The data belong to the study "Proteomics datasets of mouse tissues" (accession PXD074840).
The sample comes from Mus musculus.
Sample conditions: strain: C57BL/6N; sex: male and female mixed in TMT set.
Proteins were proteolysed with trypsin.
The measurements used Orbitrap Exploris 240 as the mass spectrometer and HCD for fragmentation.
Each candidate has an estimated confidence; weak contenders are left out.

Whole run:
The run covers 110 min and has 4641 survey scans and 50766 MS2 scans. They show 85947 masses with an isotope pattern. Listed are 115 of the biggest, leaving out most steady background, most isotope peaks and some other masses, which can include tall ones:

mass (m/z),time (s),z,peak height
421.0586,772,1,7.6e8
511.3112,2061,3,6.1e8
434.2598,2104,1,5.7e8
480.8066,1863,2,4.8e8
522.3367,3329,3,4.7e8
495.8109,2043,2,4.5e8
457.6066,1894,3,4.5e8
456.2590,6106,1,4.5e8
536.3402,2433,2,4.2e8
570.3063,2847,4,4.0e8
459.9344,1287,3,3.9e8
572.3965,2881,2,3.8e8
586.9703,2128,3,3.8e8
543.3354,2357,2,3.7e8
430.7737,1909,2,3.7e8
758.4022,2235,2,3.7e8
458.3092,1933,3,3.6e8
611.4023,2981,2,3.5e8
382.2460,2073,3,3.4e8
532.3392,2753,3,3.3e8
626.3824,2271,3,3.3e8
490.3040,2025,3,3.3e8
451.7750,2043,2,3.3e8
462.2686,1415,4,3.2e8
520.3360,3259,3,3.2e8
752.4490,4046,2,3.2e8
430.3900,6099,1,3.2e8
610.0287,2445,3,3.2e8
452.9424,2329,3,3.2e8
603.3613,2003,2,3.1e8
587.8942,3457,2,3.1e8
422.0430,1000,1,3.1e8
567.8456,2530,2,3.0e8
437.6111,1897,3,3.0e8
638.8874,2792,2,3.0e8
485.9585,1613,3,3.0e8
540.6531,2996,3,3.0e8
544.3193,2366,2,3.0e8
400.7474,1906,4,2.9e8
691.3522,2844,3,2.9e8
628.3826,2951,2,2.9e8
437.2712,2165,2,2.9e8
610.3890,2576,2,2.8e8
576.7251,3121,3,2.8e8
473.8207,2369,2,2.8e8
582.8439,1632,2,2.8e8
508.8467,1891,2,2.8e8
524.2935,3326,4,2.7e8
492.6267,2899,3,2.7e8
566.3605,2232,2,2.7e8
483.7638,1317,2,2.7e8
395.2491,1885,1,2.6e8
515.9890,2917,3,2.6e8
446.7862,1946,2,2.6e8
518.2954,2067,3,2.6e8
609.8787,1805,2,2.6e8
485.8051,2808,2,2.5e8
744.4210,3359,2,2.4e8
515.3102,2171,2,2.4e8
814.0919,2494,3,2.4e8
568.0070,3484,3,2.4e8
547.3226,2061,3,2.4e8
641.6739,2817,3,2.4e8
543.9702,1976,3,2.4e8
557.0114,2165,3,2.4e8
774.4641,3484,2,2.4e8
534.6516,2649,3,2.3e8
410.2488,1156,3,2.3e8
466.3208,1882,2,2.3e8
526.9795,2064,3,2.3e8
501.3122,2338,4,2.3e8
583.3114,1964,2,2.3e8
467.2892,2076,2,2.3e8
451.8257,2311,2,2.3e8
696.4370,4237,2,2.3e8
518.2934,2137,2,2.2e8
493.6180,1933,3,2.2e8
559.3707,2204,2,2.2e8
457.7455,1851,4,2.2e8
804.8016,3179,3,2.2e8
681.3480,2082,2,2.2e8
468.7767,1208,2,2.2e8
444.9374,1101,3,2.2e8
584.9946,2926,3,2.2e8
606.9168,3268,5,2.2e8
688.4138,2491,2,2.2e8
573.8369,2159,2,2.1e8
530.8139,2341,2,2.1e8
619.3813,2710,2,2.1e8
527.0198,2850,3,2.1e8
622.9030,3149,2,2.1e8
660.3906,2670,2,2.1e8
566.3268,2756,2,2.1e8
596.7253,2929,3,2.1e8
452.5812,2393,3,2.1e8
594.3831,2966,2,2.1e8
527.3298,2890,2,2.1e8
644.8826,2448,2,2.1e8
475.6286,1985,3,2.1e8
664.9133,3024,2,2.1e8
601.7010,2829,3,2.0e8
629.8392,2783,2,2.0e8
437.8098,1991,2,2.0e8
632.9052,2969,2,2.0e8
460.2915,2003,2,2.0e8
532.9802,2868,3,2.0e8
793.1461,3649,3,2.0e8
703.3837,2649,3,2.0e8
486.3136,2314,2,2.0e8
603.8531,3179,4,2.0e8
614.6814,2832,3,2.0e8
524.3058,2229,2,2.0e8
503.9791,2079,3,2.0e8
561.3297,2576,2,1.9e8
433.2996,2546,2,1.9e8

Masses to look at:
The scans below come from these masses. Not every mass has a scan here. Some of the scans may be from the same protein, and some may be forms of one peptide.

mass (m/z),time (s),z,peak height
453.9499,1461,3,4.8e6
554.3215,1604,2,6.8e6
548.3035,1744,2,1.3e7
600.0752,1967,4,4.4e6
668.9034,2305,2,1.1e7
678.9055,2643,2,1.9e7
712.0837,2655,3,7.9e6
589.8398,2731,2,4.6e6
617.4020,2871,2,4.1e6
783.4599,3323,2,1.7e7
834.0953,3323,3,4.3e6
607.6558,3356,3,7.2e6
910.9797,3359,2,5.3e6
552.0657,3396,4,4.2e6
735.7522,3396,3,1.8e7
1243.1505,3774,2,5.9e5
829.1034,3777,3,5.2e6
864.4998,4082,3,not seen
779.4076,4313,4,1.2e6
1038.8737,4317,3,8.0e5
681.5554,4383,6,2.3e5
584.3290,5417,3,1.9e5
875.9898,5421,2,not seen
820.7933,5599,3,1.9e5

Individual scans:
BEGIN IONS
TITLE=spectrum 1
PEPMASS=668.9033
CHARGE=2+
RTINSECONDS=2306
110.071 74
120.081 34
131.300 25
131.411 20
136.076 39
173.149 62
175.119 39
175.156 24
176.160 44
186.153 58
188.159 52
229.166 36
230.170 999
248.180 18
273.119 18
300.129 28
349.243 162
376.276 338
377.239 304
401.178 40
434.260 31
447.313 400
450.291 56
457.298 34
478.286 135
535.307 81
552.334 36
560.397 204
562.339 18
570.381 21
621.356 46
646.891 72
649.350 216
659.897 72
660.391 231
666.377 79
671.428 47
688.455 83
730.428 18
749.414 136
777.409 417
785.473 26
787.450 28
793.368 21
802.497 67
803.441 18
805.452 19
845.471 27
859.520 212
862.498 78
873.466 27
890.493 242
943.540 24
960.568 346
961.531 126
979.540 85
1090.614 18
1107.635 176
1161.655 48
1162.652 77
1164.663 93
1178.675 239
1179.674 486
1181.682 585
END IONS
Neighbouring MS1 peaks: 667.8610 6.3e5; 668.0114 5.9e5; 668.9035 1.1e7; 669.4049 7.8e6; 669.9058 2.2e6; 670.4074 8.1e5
Explained peaks: y1 +K[+229.1629] (376.276), y2 +A (447.313), y3 +I (560.397), y4 +Q (688.455), y5 +N (802.497), y6 +G (859.520), y7 +T (960.568), b1 +[+229.1629]-F (377.239), b2 +T (478.286), b3 +G (535.307), b4 +N (649.350), b5 +Q (777.409), b6 +I (890.493), b7 +A (961.531), y4-NH3 (671.428), y5-NH3 (785.473), y7-NH3 (943.540), b6-NH3 (873.466), a1 (349.243), a2 (450.291), a4 (621.356), a5 (749.414), a6 (862.498), precursor-H2O 2+ (659.897), precursor-NH3 2+ (660.391), int. TGN (273.119), int. GNQ (300.129), int. TGNQ (401.178), immonium F (120.081), tag ion (230.170)
Putative IDs: {"[+229.1629]-FTGNQIAK[+229.1629]": 0.99}
Protein: Xylulose kinase (Xylb, Q3TNA1)

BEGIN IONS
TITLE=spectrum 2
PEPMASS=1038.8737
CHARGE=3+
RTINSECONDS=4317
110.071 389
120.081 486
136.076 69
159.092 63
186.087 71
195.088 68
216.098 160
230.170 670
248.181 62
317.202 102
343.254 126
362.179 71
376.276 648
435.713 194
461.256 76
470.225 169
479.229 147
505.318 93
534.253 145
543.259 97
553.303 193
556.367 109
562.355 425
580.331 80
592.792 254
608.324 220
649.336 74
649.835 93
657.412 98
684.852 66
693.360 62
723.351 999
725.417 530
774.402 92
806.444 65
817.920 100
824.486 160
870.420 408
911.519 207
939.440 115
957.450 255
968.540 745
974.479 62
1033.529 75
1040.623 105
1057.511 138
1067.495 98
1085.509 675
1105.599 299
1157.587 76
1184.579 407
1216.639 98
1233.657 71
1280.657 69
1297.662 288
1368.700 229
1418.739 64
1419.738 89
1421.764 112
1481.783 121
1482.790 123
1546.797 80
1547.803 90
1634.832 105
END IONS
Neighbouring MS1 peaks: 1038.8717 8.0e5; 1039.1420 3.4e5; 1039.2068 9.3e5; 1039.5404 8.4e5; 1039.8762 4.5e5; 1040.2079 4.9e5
Explained peaks: y1 +K[+229.1629] (376.276), y2 +W (562.355), y3 +Y (725.417), y4 +V (824.486), y5 +S (911.519), y6 +G (968.540), y7 +H (1105.599), y7 2+ (553.303), y8 +Q (1233.657), y10 +GQ (1418.739), y12 +GA (1546.797), b1 +[+229.1629]-S (317.202), b3 +SG (461.256), b4 +F (608.324), b5 +D (723.351), b6 +F (870.420), b7 +S (957.450), b8 +Q (1085.509), b9 +V (1184.579), b10 +L (1297.662), b11 +A (1368.700), b12 +L (1481.783), y8-NH3 (1216.639), b7-H2O (939.440), b8-H2O (1067.495), a4 (580.331), a8 (1057.511), int. GQ (186.087), int. HG (195.088), int. SQ (216.098), immonium H (110.071), immonium F (120.081), immonium Y (136.076), immonium W (159.092), tag ion (230.170), y10 isotope (1419.738), b12 isotope (1482.790), y12 isotope (1547.803)
Putative IDs: {"[+229.1629]-SSGFDFSQVLALSGAGQQHGSVYWK[+229.1629]": 0.99}
Protein: Xylulose kinase (Xylb, Q3TNA1)

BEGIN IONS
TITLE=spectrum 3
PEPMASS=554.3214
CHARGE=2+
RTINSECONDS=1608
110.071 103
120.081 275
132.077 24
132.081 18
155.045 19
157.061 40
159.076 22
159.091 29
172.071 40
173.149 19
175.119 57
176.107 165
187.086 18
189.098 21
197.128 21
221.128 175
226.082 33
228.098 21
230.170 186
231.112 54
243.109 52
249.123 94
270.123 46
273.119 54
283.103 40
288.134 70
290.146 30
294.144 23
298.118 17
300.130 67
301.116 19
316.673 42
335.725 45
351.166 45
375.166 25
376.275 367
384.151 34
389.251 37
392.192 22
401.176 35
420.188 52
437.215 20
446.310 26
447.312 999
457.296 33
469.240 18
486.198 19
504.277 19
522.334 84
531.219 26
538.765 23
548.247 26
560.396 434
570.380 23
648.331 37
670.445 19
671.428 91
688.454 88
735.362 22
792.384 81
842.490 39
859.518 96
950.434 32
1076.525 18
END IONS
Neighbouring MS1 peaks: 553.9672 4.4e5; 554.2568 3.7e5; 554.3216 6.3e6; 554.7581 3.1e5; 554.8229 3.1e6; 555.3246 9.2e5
Relative to scan 1, the neutral mass is about 229.16 Da lighter. Recurring here: scan 1's y1, y2, y3, y4 and y6. Moved by the same mass: scan 1's b2 to 249.123, b4 to 420.188, b5 to 548.247.
Explained peaks: y1 +K[+229.1629] (376.275), y2 +A (447.312), y3 +I (560.396), y4 +Q (688.454), y6 +GN (859.518), b2 +FT (249.123), b4 +GN (420.188), b5 +Q (548.247), y4-H2O (670.445), y4-NH3 (671.428), y6-NH3 (842.490), b2-H2O (231.112), b3-H2O (288.134), b5-NH3 (531.219), a2 (221.128), a4 (392.192), int. TG (159.076), int. GN (172.071), int. NQ (243.109), int. TGN (273.119), int. GNQ (300.130), int. TGNQ (401.176), immonium F (120.081), tag ion (230.170)
Putative IDs: {"FTGNQIAK[+229.1629]": 0.99}
Protein: Xylulose kinase (Xylb, Q3TNA1)

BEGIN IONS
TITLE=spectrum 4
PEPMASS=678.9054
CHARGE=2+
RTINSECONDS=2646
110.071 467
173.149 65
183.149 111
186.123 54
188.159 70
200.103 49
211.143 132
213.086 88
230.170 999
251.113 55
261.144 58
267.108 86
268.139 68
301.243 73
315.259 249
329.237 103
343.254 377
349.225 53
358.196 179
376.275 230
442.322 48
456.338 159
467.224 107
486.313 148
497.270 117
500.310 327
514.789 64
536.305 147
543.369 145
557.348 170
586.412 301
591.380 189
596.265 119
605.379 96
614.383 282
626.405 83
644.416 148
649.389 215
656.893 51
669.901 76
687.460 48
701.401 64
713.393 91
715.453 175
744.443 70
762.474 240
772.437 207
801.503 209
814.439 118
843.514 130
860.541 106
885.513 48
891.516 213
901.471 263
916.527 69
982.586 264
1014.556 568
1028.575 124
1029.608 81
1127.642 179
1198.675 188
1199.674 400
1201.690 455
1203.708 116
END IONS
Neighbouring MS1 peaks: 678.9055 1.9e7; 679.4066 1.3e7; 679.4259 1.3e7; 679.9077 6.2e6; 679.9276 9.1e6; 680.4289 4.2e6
Explained peaks: y2 +LE (261.144), y3 +P (358.196), y6 +AQR (713.393), y7 +T (814.439), y8 +S (901.471), y9 +L (1014.556), b1 +[+229.1629]-I (343.254), b2 +L (456.338), b3 +S (543.369), b4 +T (644.416), b5 +A (715.453), b6 +Q (843.514), b7 2+ +R (500.310), b9 2+ +PL (605.379), y4-NH3 (497.270), b4-H2O (626.405), b7-NH3 (982.586), a1 (315.259), a5 (687.460), precursor-H2O 2+ (669.901), tag ion (230.170)
Putative IDs: {"[+229.1629]-ILSTAQRPLE": 0.99}
Protein: Xylulose kinase (Xylb, Q3TNA1)
Another precursor seems to contribute: [+229.1629]-VLDSGAPIK[+229.1629] (2+, m/z 679.43): y1 (376.275), b2 (442.322), b3 (557.348), y3 (586.412), b5 (701.401), b6 (772.437), y6 (801.503), y7 (916.527), y8 (1029.608)

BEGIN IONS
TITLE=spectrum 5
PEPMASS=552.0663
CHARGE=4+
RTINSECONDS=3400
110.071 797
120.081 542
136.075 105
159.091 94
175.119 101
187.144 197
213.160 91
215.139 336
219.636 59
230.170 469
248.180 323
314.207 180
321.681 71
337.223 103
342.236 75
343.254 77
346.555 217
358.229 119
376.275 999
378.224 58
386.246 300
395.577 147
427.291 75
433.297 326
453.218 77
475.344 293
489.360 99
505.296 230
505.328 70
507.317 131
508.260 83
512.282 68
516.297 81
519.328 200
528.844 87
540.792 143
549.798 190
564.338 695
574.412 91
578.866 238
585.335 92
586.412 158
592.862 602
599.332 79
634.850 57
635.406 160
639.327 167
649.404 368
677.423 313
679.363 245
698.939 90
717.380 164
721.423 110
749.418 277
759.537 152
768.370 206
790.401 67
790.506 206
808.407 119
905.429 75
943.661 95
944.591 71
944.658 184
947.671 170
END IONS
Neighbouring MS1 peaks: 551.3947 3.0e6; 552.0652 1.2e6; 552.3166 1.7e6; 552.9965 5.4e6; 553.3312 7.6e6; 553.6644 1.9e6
Explained peaks: y1 +K[+229.1629] (376.275), y2 +V (475.344), y3 +V (574.412), b3 +[+229.1629]-AFH (585.335), b4 2+ +G (321.681), b5 2+ +L (378.224), b10 2+ (549.798), b11 2+ +V (599.332), b12 2+ +A (634.850), b9-H2O 2+ (512.282), b10-H2O 2+ (540.792), immonium H (110.071), immonium F (120.081), tag ion (230.170)
Putative IDs: {"[+229.1629]-AFHGLAGGTGVAFSEVVK[+229.1629]": 0.99}
Protein: Xylulose kinase (Xylb, Q3TNA1)

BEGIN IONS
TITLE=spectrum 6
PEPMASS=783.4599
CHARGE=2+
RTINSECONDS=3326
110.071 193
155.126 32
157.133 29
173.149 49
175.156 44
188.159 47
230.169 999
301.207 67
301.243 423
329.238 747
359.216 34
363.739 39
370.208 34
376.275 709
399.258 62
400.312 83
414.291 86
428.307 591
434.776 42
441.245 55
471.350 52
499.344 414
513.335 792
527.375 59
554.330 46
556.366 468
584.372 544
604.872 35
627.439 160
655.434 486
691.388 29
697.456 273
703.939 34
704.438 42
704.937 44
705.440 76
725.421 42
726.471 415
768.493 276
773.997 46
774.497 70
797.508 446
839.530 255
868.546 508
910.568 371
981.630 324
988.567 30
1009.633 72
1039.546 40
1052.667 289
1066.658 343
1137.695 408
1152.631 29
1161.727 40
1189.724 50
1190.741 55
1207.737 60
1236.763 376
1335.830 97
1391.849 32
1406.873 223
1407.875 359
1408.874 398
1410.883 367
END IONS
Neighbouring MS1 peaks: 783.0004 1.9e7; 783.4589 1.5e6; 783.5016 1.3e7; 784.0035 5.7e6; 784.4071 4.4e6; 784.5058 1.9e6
Explained peaks: y1 +K[+229.1629] (376.275), y4 +FMA (725.421), y7 +EGQ (1039.546), y8 +I (1152.631), b1 +[+229.1629]-A (301.207), b2 +L (414.291), b3 +I (527.375), b7 (988.567), tag ion (230.169)
Putative IDs: {"[+229.1629]-ALIEGQFMAK[+229.1629]": 0.90}
Protein: Xylulose kinase (Xylb, Q3TNA1)
Another precursor seems to contribute: [+229.1629]-VVAGVAAALAHK[+229.1629] (2+, m/z 783.00): b2 (428.307), b3 (499.344), y2 (513.335), b4 (556.366), y3 (584.372), b5 (655.434), y4 (697.456), b6 (726.471), y5 (768.493), b7 (797.508), y6 (839.530), b8 (868.546), y7 (910.568), b9 (981.630), y8 (1009.633), b10 (1052.667), y9 (1066.658), y10 (1137.695), b11 (1189.724), y11 (1236.763)

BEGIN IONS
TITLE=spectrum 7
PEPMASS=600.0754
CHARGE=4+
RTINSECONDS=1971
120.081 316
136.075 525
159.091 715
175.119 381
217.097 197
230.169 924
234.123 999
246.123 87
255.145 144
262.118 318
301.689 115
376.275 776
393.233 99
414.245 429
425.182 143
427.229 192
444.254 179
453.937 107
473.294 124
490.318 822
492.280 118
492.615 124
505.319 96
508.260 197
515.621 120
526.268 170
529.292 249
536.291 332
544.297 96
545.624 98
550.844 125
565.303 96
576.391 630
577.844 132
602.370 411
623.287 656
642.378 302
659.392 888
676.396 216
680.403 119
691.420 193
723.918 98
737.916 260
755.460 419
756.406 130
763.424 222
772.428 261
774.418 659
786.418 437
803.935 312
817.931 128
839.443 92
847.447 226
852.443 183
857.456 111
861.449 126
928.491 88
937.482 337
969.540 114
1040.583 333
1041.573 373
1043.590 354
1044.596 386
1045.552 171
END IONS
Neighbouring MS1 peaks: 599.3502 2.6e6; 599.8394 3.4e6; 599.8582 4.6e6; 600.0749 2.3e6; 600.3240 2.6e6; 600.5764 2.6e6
Explained peaks: y1 +K[+229.1629] (376.275), y2 +N (490.318), y3 +W (676.396), y4 +S (763.424), b5 2+ (550.844), b9 2+ (737.916), b9 3+ (492.280), b10 2+ +C[+57.0215] (817.931), b10 3+ (545.624), b11 2+ +S (861.449), y2-NH3 (473.294), b11-H2O 2+ (852.443), immonium W (159.091), tag ion (230.169), b9 3+ isotope (492.615)
Putative IDs: {"[+229.1629]-EK[+229.1629]IRDESASC[+57.0215]SWNK[+229.1629]": 0.90}
Protein: Xylulose kinase (Xylb, Q3TNA1)
Another precursor seems to contribute: [+229.1629]-GGGQIIPTAR (2+, m/z 599.86): y1 (175.119), y4 (444.254), b4 (529.292), b5 (642.378), b6 (755.460)

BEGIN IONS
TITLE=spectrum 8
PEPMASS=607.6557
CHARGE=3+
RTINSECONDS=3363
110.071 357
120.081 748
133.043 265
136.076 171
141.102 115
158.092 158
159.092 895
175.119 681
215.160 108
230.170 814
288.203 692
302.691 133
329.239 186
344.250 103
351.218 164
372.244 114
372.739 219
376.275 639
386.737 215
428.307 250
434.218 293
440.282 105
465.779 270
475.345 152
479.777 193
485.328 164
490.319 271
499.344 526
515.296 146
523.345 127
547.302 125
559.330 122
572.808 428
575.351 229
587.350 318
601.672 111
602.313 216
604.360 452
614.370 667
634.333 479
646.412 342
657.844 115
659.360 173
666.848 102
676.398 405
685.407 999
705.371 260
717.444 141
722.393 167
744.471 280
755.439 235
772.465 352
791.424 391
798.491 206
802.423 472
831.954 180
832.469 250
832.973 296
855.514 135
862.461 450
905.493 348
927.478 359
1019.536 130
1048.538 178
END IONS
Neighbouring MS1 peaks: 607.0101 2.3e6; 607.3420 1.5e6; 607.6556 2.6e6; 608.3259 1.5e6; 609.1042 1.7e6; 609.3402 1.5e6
Explained peaks: y1 +R (175.119), y4 +AGM (434.218), y5 +L (547.302), y6 +S (634.333), y7 +A (705.371), y8 +P (802.423), b1 +[+229.1629]-V (329.239), b2 +V (428.307), b3 +A (499.344), b4 +F (646.412), b7 +SGD (905.493), b8 +N (1019.536), y1-NH3 (158.092), immonium F (120.081), tag ion (230.170)
Putative IDs: {"[+229.1629]-VVAFSGDNPASLAGMR": 0.99}
Protein: Xylulose kinase (Xylb, Q3TNA1)
Another precursor seems to contribute: [+229.1629]-AALEALGSC[+57.0215]LNNK[+229.1629] (3+, m/z 607.01): b2 (372.244), y1 (376.275), b3 (485.328), y2 (490.319), y3 (604.360), b4 (614.370), b5 (685.407), y4 (717.444), b6 (798.491), b7 (855.514)

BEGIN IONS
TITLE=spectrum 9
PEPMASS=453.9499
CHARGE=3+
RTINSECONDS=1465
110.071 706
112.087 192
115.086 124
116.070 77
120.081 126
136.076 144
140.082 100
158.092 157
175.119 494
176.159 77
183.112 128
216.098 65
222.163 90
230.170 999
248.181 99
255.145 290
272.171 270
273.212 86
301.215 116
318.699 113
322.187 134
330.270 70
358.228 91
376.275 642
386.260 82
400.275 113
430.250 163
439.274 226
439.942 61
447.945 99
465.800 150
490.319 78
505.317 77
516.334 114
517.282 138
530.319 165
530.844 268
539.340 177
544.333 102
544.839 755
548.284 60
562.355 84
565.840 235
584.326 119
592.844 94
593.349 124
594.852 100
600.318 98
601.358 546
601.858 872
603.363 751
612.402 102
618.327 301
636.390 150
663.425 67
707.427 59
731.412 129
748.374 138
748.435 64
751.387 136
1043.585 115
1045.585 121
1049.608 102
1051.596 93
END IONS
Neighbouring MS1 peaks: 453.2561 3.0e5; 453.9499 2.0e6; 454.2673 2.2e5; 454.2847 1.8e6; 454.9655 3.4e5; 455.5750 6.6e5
Explained peaks: y1 +R (175.119), y2 +P (272.171), y6 2+ (465.800), y7 2+ +E (530.319), b2 +[+229.1629]-AE (430.250), b3 +S (517.282), b4 +T (618.327), b5 +I (731.412), b6 2+ +K[+229.1629] (544.839), y1-NH3 (158.092), y2-NH3 (255.145), y3-NH3 (612.402), b4-H2O (600.318), a1 (273.212), precursor-H2O 3+ (447.945), immonium R-NH3 (112.087), tag ion (230.170)
Putative IDs: {"[+229.1629]-AESTIK[+229.1629]PR": 0.99}
Protein: MICOS complex subunit Mic25 (Chchd6, Q91VN4)

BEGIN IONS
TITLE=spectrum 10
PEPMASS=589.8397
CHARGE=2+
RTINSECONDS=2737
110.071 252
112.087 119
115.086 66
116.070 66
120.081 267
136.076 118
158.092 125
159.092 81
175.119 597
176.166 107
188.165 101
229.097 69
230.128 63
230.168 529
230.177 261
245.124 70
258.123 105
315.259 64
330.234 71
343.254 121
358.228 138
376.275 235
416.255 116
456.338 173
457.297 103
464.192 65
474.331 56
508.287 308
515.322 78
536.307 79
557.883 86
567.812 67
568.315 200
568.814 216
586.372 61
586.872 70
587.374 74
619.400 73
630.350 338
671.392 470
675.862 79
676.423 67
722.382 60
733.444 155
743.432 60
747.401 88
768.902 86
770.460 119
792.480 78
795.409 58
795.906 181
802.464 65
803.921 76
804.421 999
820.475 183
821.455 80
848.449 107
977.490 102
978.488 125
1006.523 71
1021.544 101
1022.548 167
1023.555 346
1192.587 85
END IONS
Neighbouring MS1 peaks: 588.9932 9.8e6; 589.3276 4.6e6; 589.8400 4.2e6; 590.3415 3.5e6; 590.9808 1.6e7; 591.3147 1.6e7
Explained peaks: y1 +R (175.119), y4 +VFS (508.287), y6 +VD (722.382), y7 +V (821.455), b1 +[+229.1629]-Q (358.228), b2 +V (457.297), b4 +VD (671.392), b5 +V (770.460), y1-NH3 (158.092), y2-NH3 (245.124), y7-NH3 (804.421), a1 (330.234), immonium R-NH3 (112.087), immonium F (120.081), tag ion (230.168)
Putative IDs: {"[+229.1629]-QVVDVFSR": 0.99}
Protein: N-acetyltransferase 8 (Nat8, Q9JIY7)

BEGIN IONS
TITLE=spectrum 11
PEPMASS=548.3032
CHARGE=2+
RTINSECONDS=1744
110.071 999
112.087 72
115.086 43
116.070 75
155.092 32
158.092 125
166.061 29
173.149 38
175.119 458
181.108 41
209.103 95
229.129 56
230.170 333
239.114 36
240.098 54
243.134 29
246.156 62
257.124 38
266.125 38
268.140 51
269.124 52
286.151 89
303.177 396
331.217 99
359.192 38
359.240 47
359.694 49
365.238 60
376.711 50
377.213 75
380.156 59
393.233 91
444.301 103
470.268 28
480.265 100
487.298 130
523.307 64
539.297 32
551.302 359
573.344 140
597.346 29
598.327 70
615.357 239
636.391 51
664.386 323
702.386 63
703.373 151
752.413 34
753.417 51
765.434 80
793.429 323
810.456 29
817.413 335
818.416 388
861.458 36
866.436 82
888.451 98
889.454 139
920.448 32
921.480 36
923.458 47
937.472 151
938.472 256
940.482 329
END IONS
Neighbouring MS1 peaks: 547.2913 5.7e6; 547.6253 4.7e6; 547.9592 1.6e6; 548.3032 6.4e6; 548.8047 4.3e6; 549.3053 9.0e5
Explained peaks: y1 +R (175.119), y2 +Q (303.177), y6 (703.373), b1 +[+229.1629]-Y (393.233), b2 +S (480.265), b3 +A (551.302), b4 +L (664.386), b5 +E (793.429), b6 +Q (921.480), y1-NH3 (158.092), y2-NH3 (286.151), y5-H2O (598.327), a1 (365.238), a3 (523.307), a4 (636.391), a5 (765.434), precursor-H2O 2+ (539.297), immonium R-NH3 (112.087), tag ion (230.170)
Putative IDs: {"[+229.1629]-YSALEQR": 0.99}
Protein: Xylulose kinase (Xylb, Q3TNA1)
Another precursor seems to contribute: [+229.1629]-TLEEDAHQQIAR (3+, m/z 547.29): y2 (246.156), y3 (359.240), b2 (444.301), y4 (487.298), b3 (573.344), y5 (615.357), b4 (702.386), y6 (752.413), b5 (817.413), b6 (888.451)

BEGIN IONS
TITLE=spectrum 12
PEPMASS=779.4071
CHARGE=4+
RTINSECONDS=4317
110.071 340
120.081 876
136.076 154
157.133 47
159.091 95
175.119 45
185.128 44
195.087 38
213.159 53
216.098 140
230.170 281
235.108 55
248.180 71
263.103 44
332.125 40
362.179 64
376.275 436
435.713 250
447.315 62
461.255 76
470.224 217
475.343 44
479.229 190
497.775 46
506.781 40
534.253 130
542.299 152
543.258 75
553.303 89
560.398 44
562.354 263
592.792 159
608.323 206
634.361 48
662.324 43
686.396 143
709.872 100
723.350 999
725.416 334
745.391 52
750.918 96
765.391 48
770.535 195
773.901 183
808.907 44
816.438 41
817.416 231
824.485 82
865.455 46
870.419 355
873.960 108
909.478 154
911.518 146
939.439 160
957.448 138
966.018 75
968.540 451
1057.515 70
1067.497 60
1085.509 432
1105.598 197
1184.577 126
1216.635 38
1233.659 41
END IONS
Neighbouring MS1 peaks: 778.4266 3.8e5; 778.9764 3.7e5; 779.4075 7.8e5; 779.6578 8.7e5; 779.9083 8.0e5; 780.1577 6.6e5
The same neutral mass as scan 2, in a different charge state and at about the same time. Recurring here: that scan's y2, y3, y4, y5, y6, y7, y7 2+ and y8.
Explained peaks: y1 +K[+229.1629] (376.275), y2 +W (562.354), y3 +Y (725.416), y4 +V (824.485), y5 +S (911.518), y6 +G (968.540), y7 +H (1105.598), y7 2+ (553.303), y8 +Q (1233.659), y10 2+ +GQ (709.872), y11 2+ +A (745.391), y12 2+ +G (773.901), y13 2+ +S (817.416), y14 2+ +L (873.960), y15 2+ +A (909.478), y16 2+ +L (966.018), b3 +[+229.1629]-SSG (461.255), b4 +F (608.323), b5 +D (723.350), b6 +F (870.419), b7 +S (957.448), b8 +Q (1085.509), b9 +V (1184.577), y8-NH3 (1216.635), y12-NH3 2+ (765.391), y13-NH3 2+ (808.907), b7-H2O (939.439), b8-H2O (1067.497), a8 (1057.515), int. LA-CO (157.133), int. LA (185.128), int. HG (195.087), int. VL (213.159), int. SQ (216.098), int. FS (235.108), int. FD (263.103), immonium H (110.071), immonium F (120.081), immonium Y (136.076), immonium W (159.091), tag ion (230.170)
Putative IDs: {"[+229.1629]-SSGFDFSQVLALSGAGQQHGSVYWK[+229.1629]": 0.99}
Protein: Xylulose kinase (Xylb, Q3TNA1)

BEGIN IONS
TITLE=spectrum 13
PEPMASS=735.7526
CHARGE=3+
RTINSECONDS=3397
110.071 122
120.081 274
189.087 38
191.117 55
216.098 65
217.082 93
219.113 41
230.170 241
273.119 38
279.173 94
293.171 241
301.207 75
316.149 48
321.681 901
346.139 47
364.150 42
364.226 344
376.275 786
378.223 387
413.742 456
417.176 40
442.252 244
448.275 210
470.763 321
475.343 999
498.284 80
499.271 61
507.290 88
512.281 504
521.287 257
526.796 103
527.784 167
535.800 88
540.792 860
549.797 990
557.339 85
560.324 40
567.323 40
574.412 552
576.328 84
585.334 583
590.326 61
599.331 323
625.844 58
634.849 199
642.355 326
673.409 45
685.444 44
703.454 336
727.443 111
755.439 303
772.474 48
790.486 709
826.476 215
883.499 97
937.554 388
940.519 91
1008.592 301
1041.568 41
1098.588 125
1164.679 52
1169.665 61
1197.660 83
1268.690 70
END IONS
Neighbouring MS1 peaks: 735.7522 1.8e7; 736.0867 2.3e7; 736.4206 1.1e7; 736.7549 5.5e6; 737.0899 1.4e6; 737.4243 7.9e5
The same neutral mass as scan 5, in a different charge state and at about the same time. Recurring here: scan 5's b4 2+, b5 2+, b10 2+, b11 2+, b12 2+, y1, y2 and y3.
Explained peaks: y1 +K[+229.1629] (376.275), y2 +V (475.343), y3 +V (574.412), y4 +E (703.454), y5 +S (790.486), y6 +F (937.554), y7 +A (1008.592), y9 +GV (1164.679), b1 +[+229.1629]-A (301.207), b2 +F (448.275), b3 +H (585.334), b3 2+ (293.171), b4 +G (642.355), b4 2+ (321.681), b5 +L (755.439), b5 2+ (378.223), b6 +A (826.476), b6 2+ (413.742), b7 +G (883.499), b7 2+ (442.252), b8 +G (940.519), b8 2+ (470.763), b9 +T (1041.568), b9 2+ (521.287), b10 +G (1098.588), b10 2+ (549.797), b11 +V (1197.660), b11 2+ (599.331), b12 +A (1268.690), b12 2+ (634.849), y4-H2O (685.444), y5-H2O (772.474), b3-H2O (567.323), b9-H2O 2+ (512.281), b10-H2O 2+ (540.792), b11-H2O 2+ (590.326), b12-H2O 2+ (625.844), a3 (557.339), a5 (727.443), a11 (1169.665), int. SE-CO (189.087), int. AF-CO (191.117), int. GGT (216.098), int. SE (217.082), int. AF (219.113), int. GGTG (273.119), int. SEV (316.149), int. FSE-H2O (346.139), int. FSE (364.150), immonium H (110.071), immonium F (120.081), tag ion (230.170)
Putative IDs: {"[+229.1629]-AFHGLAGGTGVAFSEVVK[+229.1629]": 0.99}
Protein: Xylulose kinase (Xylb, Q3TNA1)

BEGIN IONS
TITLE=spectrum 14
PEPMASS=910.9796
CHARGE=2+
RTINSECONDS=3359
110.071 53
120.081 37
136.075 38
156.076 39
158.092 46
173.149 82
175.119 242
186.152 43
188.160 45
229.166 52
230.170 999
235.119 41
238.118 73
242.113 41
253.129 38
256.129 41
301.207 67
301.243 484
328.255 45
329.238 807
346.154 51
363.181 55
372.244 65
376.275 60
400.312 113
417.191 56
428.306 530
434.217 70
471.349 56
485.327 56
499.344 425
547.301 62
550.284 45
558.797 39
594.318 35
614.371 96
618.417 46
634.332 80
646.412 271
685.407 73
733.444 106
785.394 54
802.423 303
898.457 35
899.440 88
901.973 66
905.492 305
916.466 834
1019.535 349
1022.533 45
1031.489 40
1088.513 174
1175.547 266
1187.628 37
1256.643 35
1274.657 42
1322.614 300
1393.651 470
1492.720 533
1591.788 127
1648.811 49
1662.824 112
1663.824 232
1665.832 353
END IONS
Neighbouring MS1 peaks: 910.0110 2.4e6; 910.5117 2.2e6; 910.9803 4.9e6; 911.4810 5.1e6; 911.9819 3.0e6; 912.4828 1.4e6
The same neutral mass as scan 8, at another charge and at about the same time. Shared peaks include scan 8's b4, b7, b8, y1, y4, y5, y6 and y8.
Explained peaks: y1 +R (175.119), y3 +GM (363.181), y4 +A (434.217), y5 +L (547.301), y6 +S (634.332), y8 +PA (802.423), y9 +N (916.466), y10 +D (1031.489), y11 +G (1088.513), y12 +S (1175.547), y13 +F (1322.614), y14 +A (1393.651), y15 +V (1492.720), b1 +[+229.1629]-V (329.238), b2 +V (428.306), b3 +A (499.344), b4 +F (646.412), b5 +S (733.444), b7 +GD (905.492), b8 +N (1019.535), b10 +PA (1187.628), b11 +S (1274.657), y1-NH3 (158.092), y3-NH3 (346.154), y4-NH3 (417.191), y8-NH3 (785.394), y9-H2O (898.457), y9-NH3 (899.440), b11-H2O (1256.643), a1 (301.243), a2 (400.312), a3 (471.349), a4 (618.417), precursor-H2O 2+ (901.973), int. PAS-H2O (238.118), int. PAS (256.129), immonium F (120.081), tag ion (230.170)
Putative IDs: {"[+229.1629]-VVAFSGDNPASLAGMR": 0.99}
Protein: Xylulose kinase (Xylb, Q3TNA1)

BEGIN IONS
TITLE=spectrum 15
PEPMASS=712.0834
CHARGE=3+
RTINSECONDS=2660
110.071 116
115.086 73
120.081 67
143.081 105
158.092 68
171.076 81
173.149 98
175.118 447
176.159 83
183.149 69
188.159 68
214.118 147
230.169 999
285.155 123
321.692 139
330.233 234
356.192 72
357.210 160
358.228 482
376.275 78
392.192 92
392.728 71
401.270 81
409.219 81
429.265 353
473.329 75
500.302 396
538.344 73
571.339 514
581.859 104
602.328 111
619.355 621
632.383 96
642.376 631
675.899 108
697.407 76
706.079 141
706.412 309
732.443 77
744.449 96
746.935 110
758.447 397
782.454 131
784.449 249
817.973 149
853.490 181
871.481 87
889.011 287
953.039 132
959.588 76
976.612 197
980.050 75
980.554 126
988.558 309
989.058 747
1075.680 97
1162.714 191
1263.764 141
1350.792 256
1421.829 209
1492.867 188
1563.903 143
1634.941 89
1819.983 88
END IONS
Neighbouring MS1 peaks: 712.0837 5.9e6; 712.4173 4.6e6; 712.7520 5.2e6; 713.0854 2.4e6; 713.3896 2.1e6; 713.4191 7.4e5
Explained peaks: y1 +R (175.118), y3 +FS (409.219), y5 +PI (619.355), y6 +K[+229.1629] (976.612), y7 +V (1075.680), y7 2+ (538.344), y8 +S (1162.714), y8 2+ (581.859), y9 +T (1263.764), y9 2+ (632.383), y10 +S (1350.792), y10 2+ (675.899), y11 +A (1421.829), y12 +A (1492.867), y12 2+ (746.935), y13 +A (1563.903), y13 2+ (782.454), y14 +A (1634.941), y14 2+ (817.973), y15 2+ +A (853.490), y16 2+ +A (889.011), b1 +[+229.1629]-Q (358.228), b2 +A (429.265), b3 +A (500.302), b4 +A (571.339), b5 +A (642.376), b7 +AA (784.449), b8 +S (871.481), b12 2+ (758.447), y1-NH3 (158.092), y3-NH3 (392.192), y5-NH3 (602.328), y6-NH3 (959.588), a1 (330.233), a2 (401.270), precursor-H2O 3+ (706.079), precursor-NH3 3+ (706.412), int. AA-CO (115.086), int. AA (143.081), int. AAA (214.118), int. AAAA (285.155), immonium F (120.081), tag ion (230.169)
Putative IDs: {"[+229.1629]-QAAAAAASTSVK[+229.1629]PIFSR": 0.99}
Protein: NADH dehydrogenase [ubiquinone] 1 alpha subcomplex subunit 6 (Ndufa6, Q9CQZ5)

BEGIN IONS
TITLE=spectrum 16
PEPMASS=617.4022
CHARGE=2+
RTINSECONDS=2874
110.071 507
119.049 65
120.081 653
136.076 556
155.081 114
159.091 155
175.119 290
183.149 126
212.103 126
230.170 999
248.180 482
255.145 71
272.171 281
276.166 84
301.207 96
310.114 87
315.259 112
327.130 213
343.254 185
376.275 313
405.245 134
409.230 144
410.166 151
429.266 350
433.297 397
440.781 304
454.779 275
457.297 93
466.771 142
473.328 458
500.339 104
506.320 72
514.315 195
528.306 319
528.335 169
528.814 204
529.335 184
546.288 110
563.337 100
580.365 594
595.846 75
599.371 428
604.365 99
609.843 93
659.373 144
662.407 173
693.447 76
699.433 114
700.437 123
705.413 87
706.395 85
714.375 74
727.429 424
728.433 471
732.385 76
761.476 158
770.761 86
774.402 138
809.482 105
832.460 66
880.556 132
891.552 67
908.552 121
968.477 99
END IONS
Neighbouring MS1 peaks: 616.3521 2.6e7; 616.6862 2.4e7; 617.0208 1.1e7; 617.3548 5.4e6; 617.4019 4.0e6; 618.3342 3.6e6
Explained peaks: y1 +K[+229.1629] (376.275), y2 +P (473.328), y6 (891.552), b1 +[+229.1629]-I (343.254), b2 +Y (506.320), b3 +G (563.337), b4 +V (662.407), b5 +V (761.476), a1 (315.259), immonium Y (136.076), tag ion (230.170)
Putative IDs: {"[+229.1629]-IYGVVPK[+229.1629]": 0.99}
Protein: Ribonuclease T2-B (Rnaset2b, C0HKG6)
Another precursor seems to contribute: [+229.1629]-AQVAQPGGDTIFGK[+229.1629] (3+, m/z 616.35): b2 (429.266), y2 (433.297), b3 (528.335), y3 (580.365), b4 (599.371), y4 (693.447), b5 (727.429)

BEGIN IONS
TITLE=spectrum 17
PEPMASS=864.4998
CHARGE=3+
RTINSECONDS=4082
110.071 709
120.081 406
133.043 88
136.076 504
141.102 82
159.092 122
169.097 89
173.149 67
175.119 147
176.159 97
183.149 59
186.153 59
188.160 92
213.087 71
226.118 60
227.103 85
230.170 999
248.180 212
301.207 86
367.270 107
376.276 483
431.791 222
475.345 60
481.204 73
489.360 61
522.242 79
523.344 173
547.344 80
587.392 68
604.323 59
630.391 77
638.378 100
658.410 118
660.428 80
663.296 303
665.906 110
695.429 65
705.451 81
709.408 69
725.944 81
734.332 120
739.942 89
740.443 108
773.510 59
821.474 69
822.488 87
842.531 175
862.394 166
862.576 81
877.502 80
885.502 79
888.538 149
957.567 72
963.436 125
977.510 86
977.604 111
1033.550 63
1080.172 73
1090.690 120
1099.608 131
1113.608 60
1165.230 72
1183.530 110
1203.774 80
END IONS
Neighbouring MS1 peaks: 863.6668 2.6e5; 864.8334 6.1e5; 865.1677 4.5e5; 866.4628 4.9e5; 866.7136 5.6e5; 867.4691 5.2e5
Explained peaks: y1 +K[+229.1629] (376.276), y2 +F (523.344), y4 +AD (709.408), y5 +L (822.488), y7 +YQ (1113.608), b3 +[+229.1629]-FGI (547.344), b8 2+ (658.410), b9 2+ +Y (739.942), b10 2+ +Y (821.474), b11 2+ +Q (885.502), b15-H2O 2+ (1099.608), immonium F (120.081), immonium Y (136.076), tag ion (230.170), b9 2+ isotope (740.443)
Putative IDs: {"[+229.1629]-FGIK[+229.1629]PSINYYQLADFK[+229.1629]": 0.99}
Protein: Ribonuclease T2-B (Rnaset2b, C0HKG6)

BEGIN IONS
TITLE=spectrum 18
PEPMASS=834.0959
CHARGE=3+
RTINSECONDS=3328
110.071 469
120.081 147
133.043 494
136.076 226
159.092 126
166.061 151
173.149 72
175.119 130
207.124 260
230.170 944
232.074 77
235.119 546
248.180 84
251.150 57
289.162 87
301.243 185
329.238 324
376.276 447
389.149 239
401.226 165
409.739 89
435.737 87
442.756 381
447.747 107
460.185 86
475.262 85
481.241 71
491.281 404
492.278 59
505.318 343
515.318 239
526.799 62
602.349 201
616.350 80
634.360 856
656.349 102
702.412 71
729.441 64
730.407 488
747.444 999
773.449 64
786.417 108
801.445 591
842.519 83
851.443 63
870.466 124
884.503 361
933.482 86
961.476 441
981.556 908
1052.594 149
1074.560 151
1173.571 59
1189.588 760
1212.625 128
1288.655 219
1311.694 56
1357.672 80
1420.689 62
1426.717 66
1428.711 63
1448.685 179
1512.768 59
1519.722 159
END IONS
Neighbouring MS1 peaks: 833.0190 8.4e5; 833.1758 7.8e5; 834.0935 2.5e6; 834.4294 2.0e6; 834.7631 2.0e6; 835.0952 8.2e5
Explained peaks: y1 +K[+229.1629] (376.276), y2 +E (505.318), y3 +E (634.360), y4 +L (747.444), y5 +H (884.503), y5 2+ (442.756), y6 +P (981.556), y6 2+ (491.281), y7 +A (1052.594), y7 2+ (526.799), y8 +C[+57.0215] (1212.625), y9 +V (1311.694), y9 2+ (656.349), y10 +D (1426.717), b1 +[+229.1629]-V (329.238), b2 +W (515.318), b3 +S (602.349), b4 +Q (730.407), b5 +A (801.445), b6 +C[+57.0215] (961.476), b7 +L (1074.560), b8 +D (1189.588), b9 +V (1288.655), b10 +C[+57.0215] (1448.685), b11 +A (1519.722), y3-H2O (616.350), y4-H2O (729.441), a1 (301.243), a4 (702.412), a5 (773.449), a6 (933.482), a10 (1420.689), int. PH-CO (207.124), int. AC[+57.0215] (232.074), int. PH (235.119), int. HL (251.150), int. C[+57.0215]LD (389.149), int. AC[+57.0215]LD (460.185), immonium H (110.071), immonium C(cam) (133.043), immonium W (159.092), tag ion (230.170)
Putative IDs: {"[+229.1629]-VWSQAC[+57.0215]LDVC[+57.0215]APHLEEK[+229.1629]": 0.99}
Protein: Xylulose kinase (Xylb, Q3TNA1)

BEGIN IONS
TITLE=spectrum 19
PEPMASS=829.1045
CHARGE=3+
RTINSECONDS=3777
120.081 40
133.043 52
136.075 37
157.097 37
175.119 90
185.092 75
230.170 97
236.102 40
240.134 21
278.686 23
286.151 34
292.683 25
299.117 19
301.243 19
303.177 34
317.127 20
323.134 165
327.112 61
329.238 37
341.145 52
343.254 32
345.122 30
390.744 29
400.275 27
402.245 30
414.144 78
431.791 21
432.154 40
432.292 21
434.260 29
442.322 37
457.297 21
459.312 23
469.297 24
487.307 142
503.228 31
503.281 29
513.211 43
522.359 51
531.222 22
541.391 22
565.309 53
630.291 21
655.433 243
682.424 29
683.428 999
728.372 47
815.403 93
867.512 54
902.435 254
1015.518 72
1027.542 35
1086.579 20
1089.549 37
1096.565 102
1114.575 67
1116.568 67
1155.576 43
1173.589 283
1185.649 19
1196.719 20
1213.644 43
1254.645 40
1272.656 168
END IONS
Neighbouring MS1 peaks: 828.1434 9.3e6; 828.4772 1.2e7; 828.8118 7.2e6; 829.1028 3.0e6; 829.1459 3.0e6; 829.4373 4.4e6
Explained peaks: y1 +R (175.119), y2 +Q (303.177), y3 +V (402.245), y4 +Y (565.309), y5 +Y (728.372), y6 +S (815.403), y7 +S (902.435), y8 +I (1015.518), y9 +T (1116.568), y10 +G (1173.589), y11 +V (1272.656), b1 +[+229.1629]-L (343.254), b2 +G (400.275), b3 +S (487.307), b5 +PV (683.428), b7 +PS (867.512), b8 +C[+57.0215] (1027.542), b9 +S (1114.575), b10 +V (1213.644), y2-NH3 (286.151), y10-H2O (1155.576), y11-H2O (1254.645), b3-H2O (469.297), b9-H2O (1096.565), a3 (459.312), a5 (655.433), a9 (1086.579), a10 (1185.649), int. VG (157.097), int. SP (185.092), int. PSC[+57.0215]-H2O (327.112), int. PSC[+57.0215] (345.122), int. PSC[+57.0215]S (432.154), int. PSC[+57.0215]SV (531.222), int. PSC[+57.0215]SVV (630.291), immonium C(cam) (133.043), immonium Y (136.075), tag ion (230.170)
Putative IDs: {"[+229.1629]-LGSPVPSC[+57.0215]SVVGTISSYYVQR": 0.99}
Protein: Xylulose kinase (Xylb, Q3TNA1)

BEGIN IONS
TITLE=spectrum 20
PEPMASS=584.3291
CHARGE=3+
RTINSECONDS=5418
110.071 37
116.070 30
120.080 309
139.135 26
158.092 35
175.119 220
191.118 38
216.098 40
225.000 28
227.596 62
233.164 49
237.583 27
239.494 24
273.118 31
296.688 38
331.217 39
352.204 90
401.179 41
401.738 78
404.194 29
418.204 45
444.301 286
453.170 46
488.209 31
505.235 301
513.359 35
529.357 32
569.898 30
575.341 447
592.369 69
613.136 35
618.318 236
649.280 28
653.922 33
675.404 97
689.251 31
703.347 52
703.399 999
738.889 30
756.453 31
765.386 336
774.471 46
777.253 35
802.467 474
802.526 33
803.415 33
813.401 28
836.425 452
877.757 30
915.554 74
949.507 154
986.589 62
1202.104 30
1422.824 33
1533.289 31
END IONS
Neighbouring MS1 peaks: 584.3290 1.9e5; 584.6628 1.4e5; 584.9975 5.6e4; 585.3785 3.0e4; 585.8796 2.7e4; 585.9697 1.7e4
Explained peaks: y1 +R (175.119), y3 +QD (418.204), y4 +S (505.235), y5 +L (618.318), y6 +F (765.386), y7 +A (836.425), y8 +L (949.507), b1 +[+229.1629]-T (331.217), b2 +L (444.301), b3 +M (575.341), b4 +Q (703.399), b5 +V (802.467), b6 +L (915.554), b7 +A (986.589), y1-NH3 (158.092), y2-NH3 (273.118), y3-NH3 (401.179), y4-NH3 (488.209), a4 (675.404), a5 (774.471), int. SQ (216.098), immonium F (120.080)
Putative IDs: {"[+229.1629]-TLMQVLAFLSQDR": 0.99}
Protein: NIF3-like protein 1 (Nif3l1, Q9EQ80)

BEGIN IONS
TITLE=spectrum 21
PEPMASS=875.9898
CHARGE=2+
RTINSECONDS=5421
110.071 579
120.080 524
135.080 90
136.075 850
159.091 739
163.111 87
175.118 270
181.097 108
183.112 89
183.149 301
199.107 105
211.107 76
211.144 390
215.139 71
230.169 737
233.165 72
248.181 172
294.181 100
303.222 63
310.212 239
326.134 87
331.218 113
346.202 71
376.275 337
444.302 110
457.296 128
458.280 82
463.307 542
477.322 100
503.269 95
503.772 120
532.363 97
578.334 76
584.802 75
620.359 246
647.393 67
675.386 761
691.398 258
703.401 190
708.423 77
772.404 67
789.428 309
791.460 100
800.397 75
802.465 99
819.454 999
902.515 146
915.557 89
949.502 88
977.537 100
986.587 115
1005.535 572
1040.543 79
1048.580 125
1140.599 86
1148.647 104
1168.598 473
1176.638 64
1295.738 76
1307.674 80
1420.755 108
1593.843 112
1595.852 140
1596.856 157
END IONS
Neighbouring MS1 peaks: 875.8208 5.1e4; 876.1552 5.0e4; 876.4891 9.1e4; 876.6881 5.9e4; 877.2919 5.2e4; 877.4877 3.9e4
Same neutral mass as scan 20, at another charge and at about the same time. Recurring here: scan 20's b1, b2, b4, b5, b6, b7, y1 and y8.
Explained peaks: y1 +R (175.118), y8 (949.502), y9 +V (1048.580), y10 +Q (1176.638), y11 +M (1307.674), y12 +L (1420.755), b1 +[+229.1629]-T (331.218), b2 +L (444.302), b4 +MQ (703.401), b5 +V (802.465), b6 +L (915.557), b7 +A (986.587), a1 (303.222), immonium F (120.080), tag ion (230.169)
Putative IDs: {"[+229.1629]-TLMQVLAFLSQDR": 0.90}
Protein: NIF3-like protein 1 (Nif3l1, Q9EQ80)

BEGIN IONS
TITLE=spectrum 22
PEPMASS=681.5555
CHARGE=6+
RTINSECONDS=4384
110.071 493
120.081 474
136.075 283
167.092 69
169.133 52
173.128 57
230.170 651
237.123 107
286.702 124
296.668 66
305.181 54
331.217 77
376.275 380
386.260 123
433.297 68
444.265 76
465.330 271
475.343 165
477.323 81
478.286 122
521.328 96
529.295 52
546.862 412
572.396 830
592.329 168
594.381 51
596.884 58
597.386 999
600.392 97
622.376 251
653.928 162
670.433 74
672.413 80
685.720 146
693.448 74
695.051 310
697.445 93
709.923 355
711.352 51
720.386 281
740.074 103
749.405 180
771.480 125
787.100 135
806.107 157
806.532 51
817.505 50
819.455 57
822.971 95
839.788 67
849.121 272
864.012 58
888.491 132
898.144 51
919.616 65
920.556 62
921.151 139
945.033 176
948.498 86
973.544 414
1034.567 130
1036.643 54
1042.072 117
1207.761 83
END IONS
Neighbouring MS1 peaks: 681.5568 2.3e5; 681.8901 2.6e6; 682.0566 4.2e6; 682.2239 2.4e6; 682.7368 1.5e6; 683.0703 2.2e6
Explained peaks: -
Putative IDs: no confident match
Several fragments fit a peptide of similar m/z: [+229.1629]-VDLLFLGK[+229.1629] (2+, m/z 681.94): y1 (376.275), y2 (433.297), b2 (444.265), b4 (670.433), y4 (693.448), y5 (806.532), b5 (817.505), y6 (919.616)

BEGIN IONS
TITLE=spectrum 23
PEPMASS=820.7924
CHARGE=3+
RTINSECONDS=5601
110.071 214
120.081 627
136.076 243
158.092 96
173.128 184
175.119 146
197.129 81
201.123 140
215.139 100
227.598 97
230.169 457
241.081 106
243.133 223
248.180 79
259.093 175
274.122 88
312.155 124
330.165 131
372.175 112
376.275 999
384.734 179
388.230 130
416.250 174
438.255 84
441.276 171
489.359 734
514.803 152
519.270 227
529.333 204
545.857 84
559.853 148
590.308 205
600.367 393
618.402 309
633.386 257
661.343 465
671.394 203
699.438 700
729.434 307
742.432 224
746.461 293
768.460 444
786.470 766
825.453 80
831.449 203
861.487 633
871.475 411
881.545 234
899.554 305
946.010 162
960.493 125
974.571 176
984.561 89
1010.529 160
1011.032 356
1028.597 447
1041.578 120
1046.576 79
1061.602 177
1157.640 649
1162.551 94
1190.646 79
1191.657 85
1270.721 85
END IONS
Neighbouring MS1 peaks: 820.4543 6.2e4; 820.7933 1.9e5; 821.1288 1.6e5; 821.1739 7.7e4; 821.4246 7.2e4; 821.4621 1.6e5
Explained peaks: y1 +K[+229.1629] (376.275), y2 +I (489.359), y3 +E (618.402), y4 +Q (746.461), y5 +D (861.487), y6 +I (974.571), y7 +S (1061.602), y8 +E (1190.646), b1 +[+229.1629]-W (416.250), b2 +I (529.333), b3 +A (600.367), b4 +V (699.438), b5 +S (786.470), b6 +L (899.554), b7 +E (1028.597), b8 +E (1157.640), b9 +L (1270.721), y4-NH3 (729.434), b5-H2O (768.460), b6-H2O (881.545), int. SL-CO (173.128), int. SL (201.123), int. LE-CO (215.139), int. EE-H2O (241.081), int. LE (243.133), int. EE (259.093), int. SLE-H2O (312.155), int. SLE (330.165), int. LEE (372.175), tag ion (230.169), y8 isotope (1191.657)
Putative IDs: {"[+229.1629]-WIAVSLEELESIDQEIK[+229.1629]": 0.99}
Protein: Immunoglobulin-binding protein 1 (Igbp1, Q61249)

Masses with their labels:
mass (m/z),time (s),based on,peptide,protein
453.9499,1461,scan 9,[+229.1629]-AESTIK[+229.1629]PR,Chchd6
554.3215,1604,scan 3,FTGNQIAK[+229.1629],Xylb
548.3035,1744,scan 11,[+229.1629]-YSALEQR,Xylb
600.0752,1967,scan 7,[+229.1629]-EK[+229.1629]IRDESASC[+57.0215]SWNK[+229.1629],Xylb
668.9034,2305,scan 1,[+229.1629]-FTGNQIAK[+229.1629],Xylb
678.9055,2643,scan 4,[+229.1629]-ILSTAQRPLE,Xylb
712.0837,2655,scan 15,[+229.1629]-QAAAAAASTSVK[+229.1629]PIFSR,Ndufa6
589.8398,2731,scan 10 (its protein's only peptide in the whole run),[+229.1629]-QVVDVFSR,Nat8 (rests on one peptide)
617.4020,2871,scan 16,[+229.1629]-IYGVVPK[+229.1629],Rnaset2b
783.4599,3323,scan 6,[+229.1629]-ALIEGQFMAK[+229.1629],Xylb
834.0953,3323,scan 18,[+229.1629]-VWSQAC[+57.0215]LDVC[+57.0215]APHLEEK[+229.1629],Xylb
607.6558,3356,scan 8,[+229.1629]-VVAFSGDNPASLAGMR,Xylb
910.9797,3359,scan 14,[+229.1629]-VVAFSGDNPASLAGMR,Xylb
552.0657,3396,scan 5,[+229.1629]-AFHGLAGGTGVAFSEVVK[+229.1629],Xylb
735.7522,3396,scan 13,[+229.1629]-AFHGLAGGTGVAFSEVVK[+229.1629],Xylb
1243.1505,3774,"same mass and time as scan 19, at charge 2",[+229.1629]-LGSPVPSC[+57.0215]SVVGTISSYYVQR,Xylb
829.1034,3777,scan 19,[+229.1629]-LGSPVPSC[+57.0215]SVVGTISSYYVQR,Xylb
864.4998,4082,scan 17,[+229.1629]-FGIK[+229.1629]PSINYYQLADFK[+229.1629],Rnaset2b
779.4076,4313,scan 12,[+229.1629]-SSGFDFSQVLALSGAGQQHGSVYWK[+229.1629],Xylb
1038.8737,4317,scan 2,[+229.1629]-SSGFDFSQVLALSGAGQQHGSVYWK[+229.1629],Xylb
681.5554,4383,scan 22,unknown,-
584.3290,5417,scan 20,[+229.1629]-TLMQVLAFLSQDR,Nif3l1
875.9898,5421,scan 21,[+229.1629]-TLMQVLAFLSQDR,Nif3l1
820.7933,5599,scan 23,[+229.1629]-WIAVSLEELESIDQEIK[+229.1629],Igbp1

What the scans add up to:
- Scans 1, 2, 3, 4, 5, 6, 7, 8, 11, 12, 13, 14, 18 and 19: 10 peptides of Xylulose kinase (Xylb, Q3TNA1). These scans cover residues 96-120, 186-193, 243-280, 289-304, 359-372, 425-434, 492-509 and 535-551 of its 551 residues.
- Scans 16 and 17: 2 peptides of Ribonuclease T2-B (Rnaset2b, C0HKG6). These scans cover residues 158-173 and 179-185 of its 259 residues.